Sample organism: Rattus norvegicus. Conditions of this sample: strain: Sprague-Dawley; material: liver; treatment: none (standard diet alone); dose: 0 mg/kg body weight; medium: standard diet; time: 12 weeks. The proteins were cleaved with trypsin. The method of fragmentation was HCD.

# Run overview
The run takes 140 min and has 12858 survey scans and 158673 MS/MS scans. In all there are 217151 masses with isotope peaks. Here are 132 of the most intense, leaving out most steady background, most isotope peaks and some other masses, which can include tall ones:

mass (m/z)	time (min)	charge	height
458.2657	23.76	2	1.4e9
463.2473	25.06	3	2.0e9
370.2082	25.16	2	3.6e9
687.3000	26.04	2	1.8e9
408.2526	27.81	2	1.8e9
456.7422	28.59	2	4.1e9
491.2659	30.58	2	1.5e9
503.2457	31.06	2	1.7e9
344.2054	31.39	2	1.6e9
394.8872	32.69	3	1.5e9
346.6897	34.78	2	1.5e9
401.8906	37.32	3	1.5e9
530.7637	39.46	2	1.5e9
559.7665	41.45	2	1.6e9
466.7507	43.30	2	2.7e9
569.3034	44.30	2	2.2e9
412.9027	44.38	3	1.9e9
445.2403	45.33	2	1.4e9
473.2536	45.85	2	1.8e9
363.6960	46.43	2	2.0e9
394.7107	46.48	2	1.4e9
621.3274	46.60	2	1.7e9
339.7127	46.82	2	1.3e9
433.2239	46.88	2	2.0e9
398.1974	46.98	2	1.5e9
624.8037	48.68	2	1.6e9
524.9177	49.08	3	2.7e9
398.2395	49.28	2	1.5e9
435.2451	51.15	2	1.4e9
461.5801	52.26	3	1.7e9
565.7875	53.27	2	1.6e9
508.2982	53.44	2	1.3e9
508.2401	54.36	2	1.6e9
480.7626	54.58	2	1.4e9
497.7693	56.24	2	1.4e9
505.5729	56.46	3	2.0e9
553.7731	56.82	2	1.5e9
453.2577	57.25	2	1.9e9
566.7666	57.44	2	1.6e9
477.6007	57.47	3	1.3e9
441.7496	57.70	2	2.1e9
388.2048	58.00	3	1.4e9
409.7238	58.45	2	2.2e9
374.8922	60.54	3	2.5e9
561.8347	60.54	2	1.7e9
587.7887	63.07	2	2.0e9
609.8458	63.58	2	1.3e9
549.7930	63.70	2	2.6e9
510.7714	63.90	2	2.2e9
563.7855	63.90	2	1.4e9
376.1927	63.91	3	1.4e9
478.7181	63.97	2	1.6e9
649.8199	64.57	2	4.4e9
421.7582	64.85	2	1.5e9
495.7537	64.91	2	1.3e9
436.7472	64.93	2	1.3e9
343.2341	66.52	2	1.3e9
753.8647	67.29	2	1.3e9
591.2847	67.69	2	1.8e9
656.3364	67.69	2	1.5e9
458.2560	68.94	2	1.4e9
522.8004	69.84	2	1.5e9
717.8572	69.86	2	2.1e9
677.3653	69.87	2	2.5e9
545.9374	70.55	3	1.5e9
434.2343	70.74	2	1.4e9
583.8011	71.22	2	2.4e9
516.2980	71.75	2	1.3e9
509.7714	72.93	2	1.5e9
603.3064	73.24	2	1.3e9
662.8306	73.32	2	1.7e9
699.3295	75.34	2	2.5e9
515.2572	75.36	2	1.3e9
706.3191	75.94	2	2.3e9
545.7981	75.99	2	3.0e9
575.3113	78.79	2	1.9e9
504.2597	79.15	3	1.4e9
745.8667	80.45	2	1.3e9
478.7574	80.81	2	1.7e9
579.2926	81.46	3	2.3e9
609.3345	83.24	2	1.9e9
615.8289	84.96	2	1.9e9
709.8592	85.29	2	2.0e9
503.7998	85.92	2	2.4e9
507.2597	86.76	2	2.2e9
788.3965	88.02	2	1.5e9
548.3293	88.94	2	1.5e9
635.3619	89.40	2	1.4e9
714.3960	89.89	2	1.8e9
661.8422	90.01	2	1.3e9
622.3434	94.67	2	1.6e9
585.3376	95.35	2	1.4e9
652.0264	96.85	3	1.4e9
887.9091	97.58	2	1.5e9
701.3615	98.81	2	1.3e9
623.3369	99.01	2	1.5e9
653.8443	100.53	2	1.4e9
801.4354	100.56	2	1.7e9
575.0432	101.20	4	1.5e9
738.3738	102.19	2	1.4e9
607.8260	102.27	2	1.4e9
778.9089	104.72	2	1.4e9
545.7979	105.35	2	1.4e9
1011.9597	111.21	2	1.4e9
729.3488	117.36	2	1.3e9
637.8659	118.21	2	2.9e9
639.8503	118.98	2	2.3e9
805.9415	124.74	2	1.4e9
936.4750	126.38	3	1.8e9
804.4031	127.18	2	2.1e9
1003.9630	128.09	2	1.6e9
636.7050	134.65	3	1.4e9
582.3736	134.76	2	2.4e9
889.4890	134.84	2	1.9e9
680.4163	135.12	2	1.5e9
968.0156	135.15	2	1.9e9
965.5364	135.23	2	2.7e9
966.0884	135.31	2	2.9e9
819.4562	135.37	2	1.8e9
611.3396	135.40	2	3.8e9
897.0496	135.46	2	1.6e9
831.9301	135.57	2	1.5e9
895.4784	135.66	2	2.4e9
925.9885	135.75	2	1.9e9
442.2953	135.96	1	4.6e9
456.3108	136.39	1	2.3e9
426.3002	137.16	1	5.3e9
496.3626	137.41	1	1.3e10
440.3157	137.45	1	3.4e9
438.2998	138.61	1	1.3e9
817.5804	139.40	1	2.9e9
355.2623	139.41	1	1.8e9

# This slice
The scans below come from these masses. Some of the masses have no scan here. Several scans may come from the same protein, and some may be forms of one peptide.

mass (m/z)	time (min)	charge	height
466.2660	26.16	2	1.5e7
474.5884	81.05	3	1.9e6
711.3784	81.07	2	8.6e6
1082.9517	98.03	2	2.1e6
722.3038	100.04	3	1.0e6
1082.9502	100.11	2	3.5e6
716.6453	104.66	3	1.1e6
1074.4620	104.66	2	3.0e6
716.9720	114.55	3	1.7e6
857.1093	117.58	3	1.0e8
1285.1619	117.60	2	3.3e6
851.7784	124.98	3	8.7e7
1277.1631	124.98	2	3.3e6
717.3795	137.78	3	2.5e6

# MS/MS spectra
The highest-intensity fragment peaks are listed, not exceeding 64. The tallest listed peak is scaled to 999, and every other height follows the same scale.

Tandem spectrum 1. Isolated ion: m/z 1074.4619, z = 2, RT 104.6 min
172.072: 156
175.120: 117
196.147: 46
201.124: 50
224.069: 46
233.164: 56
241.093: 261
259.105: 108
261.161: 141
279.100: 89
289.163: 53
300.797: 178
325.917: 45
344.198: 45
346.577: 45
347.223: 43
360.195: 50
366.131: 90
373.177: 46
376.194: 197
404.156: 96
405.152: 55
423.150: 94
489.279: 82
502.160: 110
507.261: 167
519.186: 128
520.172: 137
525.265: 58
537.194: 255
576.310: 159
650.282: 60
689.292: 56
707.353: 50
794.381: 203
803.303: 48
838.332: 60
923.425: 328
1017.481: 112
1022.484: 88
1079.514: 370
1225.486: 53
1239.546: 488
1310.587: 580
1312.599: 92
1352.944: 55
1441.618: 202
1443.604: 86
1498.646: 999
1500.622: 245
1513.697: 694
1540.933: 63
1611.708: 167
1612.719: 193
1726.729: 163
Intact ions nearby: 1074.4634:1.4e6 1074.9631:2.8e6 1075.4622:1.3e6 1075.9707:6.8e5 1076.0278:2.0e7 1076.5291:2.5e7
Peptide matches:
#1 NGSYDIGMAC[Carbamidomethyl]GVESMSLSNR, 0.99
From: 3-ketoacyl-CoA thiolase A, peroxisomal (Acaa1a, P21775)
Peak labels: 172.07 is b2; 175.12 is y1; 201.12 is SL internal; 241.09 is b3-H2O; 259.11 is b3; 279.10 is YD internal; 289.16 is y2; 366.13 is SYD internal; 376.19 is y3; 404.16 is b4-H2O; 423.15 is GSYD internal; 489.28 is y4; 519.19 is b5-H2O; 520.17 is b5-NH3; 537.19 is b5; 576.31 is y5; 650.28 is b6; 689.29 is b7-H2O; 707.35 is y6; 794.38 is y7; 838.33 is b8; 923.43 is y8; 1022.48 is y9; 1079.51 is y10; 1225.49 is b12; 1239.55 is y11; 1310.59 is y12; 1441.62 is y13; 1498.65 is y14; 1611.71 is y15; 1612.72 is y15 isotope; 1726.73 is y16

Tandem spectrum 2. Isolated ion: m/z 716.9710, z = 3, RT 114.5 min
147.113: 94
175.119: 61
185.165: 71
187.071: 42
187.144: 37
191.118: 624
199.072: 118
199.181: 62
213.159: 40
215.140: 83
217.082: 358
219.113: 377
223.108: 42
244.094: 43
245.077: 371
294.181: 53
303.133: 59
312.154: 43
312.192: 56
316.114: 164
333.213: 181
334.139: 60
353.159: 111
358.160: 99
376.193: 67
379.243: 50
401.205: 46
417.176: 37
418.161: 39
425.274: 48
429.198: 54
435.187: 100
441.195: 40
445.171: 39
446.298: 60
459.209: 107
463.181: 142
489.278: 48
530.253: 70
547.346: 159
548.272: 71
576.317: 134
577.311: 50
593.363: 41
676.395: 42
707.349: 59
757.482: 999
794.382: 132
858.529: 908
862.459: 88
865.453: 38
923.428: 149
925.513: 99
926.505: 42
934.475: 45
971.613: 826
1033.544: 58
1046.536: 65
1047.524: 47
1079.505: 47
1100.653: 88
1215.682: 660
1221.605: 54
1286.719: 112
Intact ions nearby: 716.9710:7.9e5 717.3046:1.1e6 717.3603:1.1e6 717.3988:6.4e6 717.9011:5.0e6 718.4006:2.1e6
Relative to scan 1, the neutral mass is about 0.98 Da heavier. Shared peaks include scan 1's y1, y3, y4, y5, y6, y7, y8 and y10.
Peptide matches:
#1 N[Deamidated]GSYDIGMAC[Carbamidomethyl]GVESMSLSNR, 0.70
From: 3-ketoacyl-CoA thiolase A, peroxisomal (Acaa1a, P21775), if the peptide is right
Peak labels: 175.12 is y1; 376.19 is y3; 489.28 is y4; 576.32 is y5; 707.35 is y6; 794.38 is y7; 923.43 is y8; 1079.51 is y10

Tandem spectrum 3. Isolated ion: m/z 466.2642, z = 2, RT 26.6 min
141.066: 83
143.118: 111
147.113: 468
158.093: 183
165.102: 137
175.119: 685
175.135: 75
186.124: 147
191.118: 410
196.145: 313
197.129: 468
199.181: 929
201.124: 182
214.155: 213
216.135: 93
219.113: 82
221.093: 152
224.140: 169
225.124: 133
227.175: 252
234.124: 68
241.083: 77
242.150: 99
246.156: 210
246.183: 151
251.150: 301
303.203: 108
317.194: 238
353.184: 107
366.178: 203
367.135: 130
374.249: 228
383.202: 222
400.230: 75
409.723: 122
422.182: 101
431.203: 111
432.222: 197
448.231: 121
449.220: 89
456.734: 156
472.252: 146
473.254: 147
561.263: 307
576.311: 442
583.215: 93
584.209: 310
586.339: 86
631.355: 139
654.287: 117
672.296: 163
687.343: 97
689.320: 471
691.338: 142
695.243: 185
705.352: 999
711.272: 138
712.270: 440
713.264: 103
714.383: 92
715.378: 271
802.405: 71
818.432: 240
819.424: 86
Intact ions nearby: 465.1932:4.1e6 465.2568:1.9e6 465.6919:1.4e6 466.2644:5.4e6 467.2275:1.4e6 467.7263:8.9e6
Peptide matches:
#1 LLESDKAR, 0.99
From: 3-ketoacyl-CoA thiolase A, peroxisomal (Acaa1a, P21775)
Peak labels: 158.09 is y1-NH3; 175.12 is y1; 199.18 is a2; 227.18 is b2; 246.16 is y2; 353.18 is y6++; 374.25 is y3; 409.72 is y7++; 472.25 is y4-NH3; 576.31 is y5; 687.34 is y6-H2O; 705.35 is y6; 818.43 is y7

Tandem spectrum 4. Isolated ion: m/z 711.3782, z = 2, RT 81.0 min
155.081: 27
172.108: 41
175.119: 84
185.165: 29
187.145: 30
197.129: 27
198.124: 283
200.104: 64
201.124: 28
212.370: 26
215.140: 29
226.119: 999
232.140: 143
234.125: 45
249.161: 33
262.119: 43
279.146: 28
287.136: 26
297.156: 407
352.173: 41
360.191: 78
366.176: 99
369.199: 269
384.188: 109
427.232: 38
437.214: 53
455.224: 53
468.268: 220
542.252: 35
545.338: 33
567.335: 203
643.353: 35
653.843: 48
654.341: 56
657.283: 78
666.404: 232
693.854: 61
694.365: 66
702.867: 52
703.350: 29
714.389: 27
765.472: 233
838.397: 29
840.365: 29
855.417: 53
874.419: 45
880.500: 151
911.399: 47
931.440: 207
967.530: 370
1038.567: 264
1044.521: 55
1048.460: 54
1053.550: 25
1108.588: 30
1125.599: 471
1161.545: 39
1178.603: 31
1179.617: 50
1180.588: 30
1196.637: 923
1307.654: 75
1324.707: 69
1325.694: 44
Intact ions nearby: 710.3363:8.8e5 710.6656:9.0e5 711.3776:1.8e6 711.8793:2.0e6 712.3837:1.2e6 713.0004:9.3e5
Peptide matches:
#1 PQASASDVVVVHGR, 0.99
From: 3-ketoacyl-CoA thiolase A, peroxisomal (Acaa1a, P21775) (or a close relative)
Peak labels: 172.11 is QA-CO internal; 175.12 is y1; 198.12 is a2; 200.10 is QA internal; 226.12 is b2; 232.14 is y2; 279.15 is b3-H2O; 287.14 is QAS internal; 297.16 is b3; 352.17 is y3-NH3; 366.18 is b4-H2O; 369.20 is y3; 384.19 is b4; 427.23 is a5; 437.21 is b5-H2O; 455.22 is b5; 468.27 is y4; 542.25 is b6; 567.34 is y5; 653.84 is y13-H2O++; 654.34 is y13-NH3++; 657.28 is b7; 666.40 is y6; 702.87 is p-NH3++; 765.47 is y7; 838.40 is b9-NH3; 855.42 is b9; 880.50 is y8; 967.53 is y9; 1038.57 is y10; 1053.55 is b11; 1125.60 is y11; 1179.62 is y12-NH3; 1196.64 is y12; 1324.71 is y13

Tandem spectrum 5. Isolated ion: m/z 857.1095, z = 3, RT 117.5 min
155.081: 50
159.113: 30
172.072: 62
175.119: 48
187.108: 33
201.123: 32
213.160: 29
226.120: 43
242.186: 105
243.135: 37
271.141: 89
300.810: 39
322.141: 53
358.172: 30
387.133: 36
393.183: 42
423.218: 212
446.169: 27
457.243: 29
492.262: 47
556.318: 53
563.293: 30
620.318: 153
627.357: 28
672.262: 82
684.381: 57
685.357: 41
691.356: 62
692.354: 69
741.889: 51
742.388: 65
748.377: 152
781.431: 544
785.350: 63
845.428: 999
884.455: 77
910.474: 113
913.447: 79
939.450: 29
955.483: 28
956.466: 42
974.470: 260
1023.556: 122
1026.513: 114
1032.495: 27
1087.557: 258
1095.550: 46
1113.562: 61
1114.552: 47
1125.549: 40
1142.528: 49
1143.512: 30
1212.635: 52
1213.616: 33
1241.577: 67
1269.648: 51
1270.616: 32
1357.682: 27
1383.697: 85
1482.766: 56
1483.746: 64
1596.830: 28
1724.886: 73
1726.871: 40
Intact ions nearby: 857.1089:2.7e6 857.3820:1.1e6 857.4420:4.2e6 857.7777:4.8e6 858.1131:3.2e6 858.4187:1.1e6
Peptide matches:
#1 LKPEC[Carbamidomethyl]LGDISVGNVLEPGAGAVM[Oxidation]AR, 0.99
From: 3-ketoacyl-CoA thiolase A, peroxisomal (Acaa1a, P21775)
Peak labels: 155.08 is PG internal; 159.11 is SV-CO internal; 172.07 is GN internal; 175.12 is y1; 187.11 is SV internal; 201.12 is IS internal; 213.16 is VL internal; 226.12 is PGA internal; 242.19 is b2; 243.14 is LE internal; 271.14 is VGN internal; 358.17 is SVGN internal; 387.13 is PEC[Carbamidomethyl] internal; 423.22 is y9++; 446.17 is C[Carbamidomethyl]LGD internal; 492.26 is y4; 556.32 is y6-CH4SO; 563.29 is y5; 620.32 is y6; 627.36 is y7-CH4SO; 672.26 is PEC[Carbamidomethyl]LGD internal; 684.38 is y8-CH4SO; 691.36 is y7; 692.35 is b13++; 741.89 is b14++; 742.39 is b14++ isotope; 748.38 is y8; 781.43 is y9-CH4SO; 845.43 is y9; 910.47 is y10-CH4SO; 913.45 is b8; 956.47 is y10-H2O; 974.47 is y10; 1023.56 is y11-CH4SO; 1087.56 is y11; 1095.55 is b10-H2O; 1113.56 is b10; 1212.64 is b11; 1269.65 is b12; 1357.68 is y14; 1383.70 is b13; 1482.77 is b14; 1724.89 is b16

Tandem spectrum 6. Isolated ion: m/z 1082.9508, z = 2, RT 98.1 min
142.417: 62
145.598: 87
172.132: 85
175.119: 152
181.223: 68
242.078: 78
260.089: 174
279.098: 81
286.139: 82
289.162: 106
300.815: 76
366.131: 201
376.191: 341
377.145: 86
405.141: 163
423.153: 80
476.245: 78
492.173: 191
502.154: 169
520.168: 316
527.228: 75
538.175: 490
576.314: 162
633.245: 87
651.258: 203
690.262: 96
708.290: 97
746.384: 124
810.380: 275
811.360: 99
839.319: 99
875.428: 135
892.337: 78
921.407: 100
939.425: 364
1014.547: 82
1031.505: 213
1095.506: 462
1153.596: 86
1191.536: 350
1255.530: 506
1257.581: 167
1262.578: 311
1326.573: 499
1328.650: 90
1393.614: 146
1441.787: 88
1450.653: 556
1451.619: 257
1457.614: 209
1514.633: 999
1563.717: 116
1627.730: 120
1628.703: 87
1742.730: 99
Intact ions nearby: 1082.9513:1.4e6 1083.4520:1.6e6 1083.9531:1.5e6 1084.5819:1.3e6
Relative to scan 1, the neutral mass is about 16.98 Da heavier. The peaks in common include that scan's y1, y2, y3 and y5.
Peptide matches:
#1 N[Deamidated]GSYDIGMAC[Carbamidomethyl]GVESM[Oxidation]SLSNR, 0.99
From: 3-ketoacyl-CoA thiolase A, peroxisomal (Acaa1a, P21775)
Peak labels: 175.12 is y1; 242.08 is b3-H2O; 260.09 is b3; 279.10 is YD internal; 286.14 is DIG internal; 289.16 is y2; 366.13 is SYD internal; 376.19 is y3; 405.14 is b4-H2O; 423.15 is b4; 520.17 is b5-H2O; 538.18 is b5; 576.31 is y5; 633.25 is b6-H2O; 651.26 is b6; 690.26 is b7-H2O; 708.29 is b7; 810.38 is y7; 839.32 is b8; 892.34 is b9-H2O; 921.41 is y8-H2O; 939.43 is y8; 1031.51 is y10-CH4SO; 1095.51 is y10; 1191.54 is y11-CH4SO; 1255.53 is y11; 1262.58 is y12-CH4SO; 1326.57 is y12; 1393.61 is y13-CH4SO; 1457.61 is y13; 1514.63 is y14; 1563.72 is y15-CH4SO; 1627.73 is y15; 1742.73 is y16

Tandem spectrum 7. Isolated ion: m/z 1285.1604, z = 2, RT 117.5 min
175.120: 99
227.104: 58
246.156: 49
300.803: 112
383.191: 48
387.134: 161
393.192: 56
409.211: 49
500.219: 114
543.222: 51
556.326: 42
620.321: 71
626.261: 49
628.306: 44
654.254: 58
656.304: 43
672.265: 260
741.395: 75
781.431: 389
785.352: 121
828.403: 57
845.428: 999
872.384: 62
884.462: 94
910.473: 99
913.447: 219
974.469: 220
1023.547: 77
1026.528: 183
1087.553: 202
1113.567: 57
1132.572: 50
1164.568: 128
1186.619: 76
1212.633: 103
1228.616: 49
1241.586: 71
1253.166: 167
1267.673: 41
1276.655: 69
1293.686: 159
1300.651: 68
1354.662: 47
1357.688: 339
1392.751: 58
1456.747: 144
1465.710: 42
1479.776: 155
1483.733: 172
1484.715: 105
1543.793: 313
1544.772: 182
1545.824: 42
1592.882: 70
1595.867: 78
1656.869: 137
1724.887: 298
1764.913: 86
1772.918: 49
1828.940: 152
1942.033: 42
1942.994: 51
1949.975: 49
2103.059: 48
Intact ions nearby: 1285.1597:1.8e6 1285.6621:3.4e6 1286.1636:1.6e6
The same neutral mass as scan 5, in a different charge state and at about the same time. Recurring here: scan 5's b11, b16, y1, y6, y9, y10, y11 and y14.
Peptide matches:
#1 LKPEC[Carbamidomethyl]LGDISVGNVLEPGAGAVM[Oxidation]AR, 0.99
From: 3-ketoacyl-CoA thiolase A, peroxisomal (Acaa1a, P21775)
Peak labels: 175.12 is y1; 227.10 is PE internal; 246.16 is y2; 387.13 is PEC[Carbamidomethyl] internal; 393.19 is y3; 500.22 is PEC[Carbamidomethyl]L internal; 620.32 is y6; 628.31 is b5; 672.27 is PEC[Carbamidomethyl]LGD internal; 741.40 is b6; 781.43 is y9-CH4SO; 828.40 is y9-NH3; 845.43 is y9; 910.47 is y10-CH4SO; 913.45 is b8; 974.47 is y10; 1026.53 is b9; 1087.55 is y11; 1113.57 is b10; 1132.57 is y23-CH4SO++; 1164.57 is y23++; 1186.62 is y12; 1212.63 is b11; 1228.62 is y24++; 1253.17 is p-CH4SO++; 1276.66 is p-NH3++; 1293.69 is y14-CH4SO; 1300.65 is y13; 1357.69 is y14; 1392.75 is y15-CH4SO; 1456.75 is y15; 1465.71 is b14-NH3; 1543.79 is y16; 1592.88 is y17-CH4SO; 1595.87 is b15; 1656.87 is y17; 1724.89 is b16; 1764.91 is y19-CH4SO; 1828.94 is y19; 1942.03 is y20; 1949.98 is b19

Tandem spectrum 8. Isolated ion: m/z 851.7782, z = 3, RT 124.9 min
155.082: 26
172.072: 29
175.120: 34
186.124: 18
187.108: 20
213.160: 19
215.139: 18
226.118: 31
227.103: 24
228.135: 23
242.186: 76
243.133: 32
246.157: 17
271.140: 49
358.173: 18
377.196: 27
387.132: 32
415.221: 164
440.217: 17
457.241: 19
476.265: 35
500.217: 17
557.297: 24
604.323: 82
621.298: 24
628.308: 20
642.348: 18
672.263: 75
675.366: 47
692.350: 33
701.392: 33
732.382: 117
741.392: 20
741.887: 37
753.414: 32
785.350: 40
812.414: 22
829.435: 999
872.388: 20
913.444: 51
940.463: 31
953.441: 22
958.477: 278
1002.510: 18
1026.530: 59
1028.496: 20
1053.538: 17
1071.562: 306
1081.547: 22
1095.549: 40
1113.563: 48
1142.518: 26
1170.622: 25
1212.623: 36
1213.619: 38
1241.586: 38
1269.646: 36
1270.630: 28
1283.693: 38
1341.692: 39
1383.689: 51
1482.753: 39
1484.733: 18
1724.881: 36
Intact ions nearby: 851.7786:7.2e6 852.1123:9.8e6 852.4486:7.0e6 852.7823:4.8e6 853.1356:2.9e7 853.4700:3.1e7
Relative to scan 7, the neutral mass is about 15.99 Da lighter. The peaks in common include scan 7's b6, b8, b9, b10, b11, b16, y1 and y2. Moved by the same mass: that scan's y3 to 377.20, y6 to 604.32, y9 to 829.44, y10 to 958.48, y11 to 1071.56.
Peptide matches:
#1 LKPEC[Carbamidomethyl]LGDISVGNVLEPGAGAVMAR, 0.99
From: 3-ketoacyl-CoA thiolase A, peroxisomal (Acaa1a, P21775)
Peak labels: 155.08 is PG internal; 172.07 is GN internal; 175.12 is y1; 187.11 is SV internal; 213.16 is VL internal; 215.14 is LE-CO internal; 226.12 is PGA internal; 227.10 is PE internal; 228.14 is GAV internal; 242.19 is b2; 243.13 is LE internal; 246.16 is y2; 271.14 is VGN internal; 358.17 is SVGN internal; 377.20 is y3; 387.13 is PEC[Carbamidomethyl] internal; 415.22 is y9++; 476.27 is y4; 500.22 is PEC[Carbamidomethyl]L internal; 604.32 is y6; 628.31 is b5; 672.26 is PEC[Carbamidomethyl]LGD internal; 675.37 is y7; 692.35 is b13++; 732.38 is y8; 741.39 is b6; 741.89 is b14++; 812.41 is y9-NH3; 829.44 is y9; 913.44 is b8; 940.46 is y10-H2O; 958.48 is y10; 1026.53 is b9; 1071.56 is y11; 1095.55 is b10-H2O; 1113.56 is b10; 1170.62 is y12; 1212.62 is b11; 1213.62 is b11 isotope; 1269.65 is b12; 1341.69 is y14; 1383.69 is b13; 1482.75 is b14; 1724.88 is b16

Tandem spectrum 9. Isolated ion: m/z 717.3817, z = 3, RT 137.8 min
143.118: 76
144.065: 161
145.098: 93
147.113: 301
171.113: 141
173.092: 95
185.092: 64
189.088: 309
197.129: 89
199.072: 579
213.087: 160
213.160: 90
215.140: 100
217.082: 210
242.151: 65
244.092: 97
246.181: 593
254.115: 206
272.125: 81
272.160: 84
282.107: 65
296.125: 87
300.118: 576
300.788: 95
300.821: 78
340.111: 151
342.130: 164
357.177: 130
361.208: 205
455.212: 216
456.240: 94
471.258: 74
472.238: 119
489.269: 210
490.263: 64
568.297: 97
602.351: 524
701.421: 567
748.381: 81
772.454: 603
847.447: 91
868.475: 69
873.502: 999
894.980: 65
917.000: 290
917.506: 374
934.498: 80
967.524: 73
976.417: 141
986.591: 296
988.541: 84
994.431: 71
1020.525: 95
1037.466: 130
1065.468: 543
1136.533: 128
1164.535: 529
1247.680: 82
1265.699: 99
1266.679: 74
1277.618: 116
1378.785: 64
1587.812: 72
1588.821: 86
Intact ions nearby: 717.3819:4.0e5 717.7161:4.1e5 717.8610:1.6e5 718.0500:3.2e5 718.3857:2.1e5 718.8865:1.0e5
Peptide matches: unidentified

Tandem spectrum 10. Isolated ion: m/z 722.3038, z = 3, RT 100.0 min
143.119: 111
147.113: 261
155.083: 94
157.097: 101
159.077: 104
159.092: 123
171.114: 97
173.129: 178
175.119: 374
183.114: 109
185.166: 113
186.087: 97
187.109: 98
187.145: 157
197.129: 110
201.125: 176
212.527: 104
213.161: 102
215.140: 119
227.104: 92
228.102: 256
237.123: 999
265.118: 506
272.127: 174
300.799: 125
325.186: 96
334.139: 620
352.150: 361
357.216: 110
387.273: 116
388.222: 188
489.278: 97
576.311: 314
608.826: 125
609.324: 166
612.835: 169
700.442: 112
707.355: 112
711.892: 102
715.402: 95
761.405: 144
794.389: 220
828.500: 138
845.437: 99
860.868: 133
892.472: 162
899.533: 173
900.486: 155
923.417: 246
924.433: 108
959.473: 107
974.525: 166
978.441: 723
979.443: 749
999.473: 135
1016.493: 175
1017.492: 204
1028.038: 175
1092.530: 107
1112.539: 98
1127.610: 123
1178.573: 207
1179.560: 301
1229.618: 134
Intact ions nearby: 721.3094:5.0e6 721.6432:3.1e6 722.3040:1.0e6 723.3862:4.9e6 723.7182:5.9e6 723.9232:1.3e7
Against scan 1, the neutral mass is about 16.98 Da heavier. Shared peaks include scan 1's y1, y4, y5, y6, y7 and y8.
Peptide matches:
#1 N[Deamidated]GSYDIGM[Oxidation]AC[Carbamidomethyl]GVESMSLSNR, 0.80
From: 3-ketoacyl-CoA thiolase A, peroxisomal (Acaa1a, P21775), if the peptide is right
Peak labels: 175.12 is y1; 489.28 is y4; 576.31 is y5; 707.36 is y6; 794.39 is y7; 923.42 is y8

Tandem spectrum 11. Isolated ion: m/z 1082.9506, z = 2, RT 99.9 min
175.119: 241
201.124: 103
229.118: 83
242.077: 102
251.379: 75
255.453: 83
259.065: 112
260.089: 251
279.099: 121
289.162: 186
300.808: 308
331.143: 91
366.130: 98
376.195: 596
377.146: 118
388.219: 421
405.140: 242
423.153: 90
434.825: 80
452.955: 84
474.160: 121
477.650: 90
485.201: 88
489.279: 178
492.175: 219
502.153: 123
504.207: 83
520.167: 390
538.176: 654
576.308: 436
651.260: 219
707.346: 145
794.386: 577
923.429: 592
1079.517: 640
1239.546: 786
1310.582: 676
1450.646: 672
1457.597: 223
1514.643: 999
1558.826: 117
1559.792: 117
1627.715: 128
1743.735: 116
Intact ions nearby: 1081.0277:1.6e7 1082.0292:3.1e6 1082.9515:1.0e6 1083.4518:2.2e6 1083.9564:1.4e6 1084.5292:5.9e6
Same precursor as scan 6, but 2 min later. A modification may sit on another residue here, which would move the fragments between the two sites. Recurring here: that scan's b6, y1, y2, y3, y5, y13, y14 and y15.
Peptide matches:
#1 N[Deamidated]GSYDIGM[Oxidation]AC[Carbamidomethyl]GVESMSLSNR, 0.98
From: 3-ketoacyl-CoA thiolase A, peroxisomal (Acaa1a, P21775)
Peak labels: 175.12 is y1; 201.12 is SL internal; 229.12 is DI internal; 242.08 is b3-H2O; 260.09 is b3; 279.10 is YD internal; 289.16 is y2; 366.13 is SYD internal; 376.20 is y3; 405.14 is b4-H2O; 423.15 is b4; 489.28 is y4; 520.17 is b5-H2O; 538.18 is b5; 576.31 is y5; 651.26 is b6; 707.35 is y6; 794.39 is y7; 923.43 is y8; 1079.52 is y10; 1239.55 is y11; 1310.58 is y12; 1450.65 is y14-CH4SO; 1457.60 is y13; 1514.64 is y14; 1627.72 is y15

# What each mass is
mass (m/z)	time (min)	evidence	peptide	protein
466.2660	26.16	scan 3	LLESDKAR	Acaa1a
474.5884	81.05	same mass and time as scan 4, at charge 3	PQASASDVVVVHGR	Acaa1a (or a close relative)
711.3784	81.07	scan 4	PQASASDVVVVHGR	Acaa1a (or a close relative)
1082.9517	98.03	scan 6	N[Deamidated]GSYDIGMAC[Carbamidomethyl]GVESM[Oxidation]SLSNR	Acaa1a
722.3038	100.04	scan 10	N[Deamidated]GSYDIGM[Oxidation]AC[Carbamidomethyl]GVESMSLSNR (uncertain)	Acaa1a, if the peptide is right
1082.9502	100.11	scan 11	N[Deamidated]GSYDIGM[Oxidation]AC[Carbamidomethyl]GVESMSLSNR	Acaa1a
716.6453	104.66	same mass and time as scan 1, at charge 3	NGSYDIGMAC[Carbamidomethyl]GVESMSLSNR	Acaa1a
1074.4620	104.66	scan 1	NGSYDIGMAC[Carbamidomethyl]GVESMSLSNR	Acaa1a
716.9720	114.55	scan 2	N[Deamidated]GSYDIGMAC[Carbamidomethyl]GVESMSLSNR (uncertain)	Acaa1a, if the peptide is right
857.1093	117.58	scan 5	LKPEC[Carbamidomethyl]LGDISVGNVLEPGAGAVM[Oxidation]AR	Acaa1a
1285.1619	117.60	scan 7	LKPEC[Carbamidomethyl]LGDISVGNVLEPGAGAVM[Oxidation]AR	Acaa1a
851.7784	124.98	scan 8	LKPEC[Carbamidomethyl]LGDISVGNVLEPGAGAVMAR	Acaa1a
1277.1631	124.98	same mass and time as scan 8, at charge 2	LKPEC[Carbamidomethyl]LGDISVGNVLEPGAGAVMAR	Acaa1a
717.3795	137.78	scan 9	unknown	-

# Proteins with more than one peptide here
- Scans 1, 3, 4, 5, 6, 7, 8 and 11: 4 peptides of 3-ketoacyl-CoA thiolase A, peroxisomal (Acaa1a, P21775). These scans cover residues 41-54, 88-112, 149-168 and 178-185 of its 434 residues. 1 of the peptides could also come from a close relative. Scans 2 and 10 may belong here too.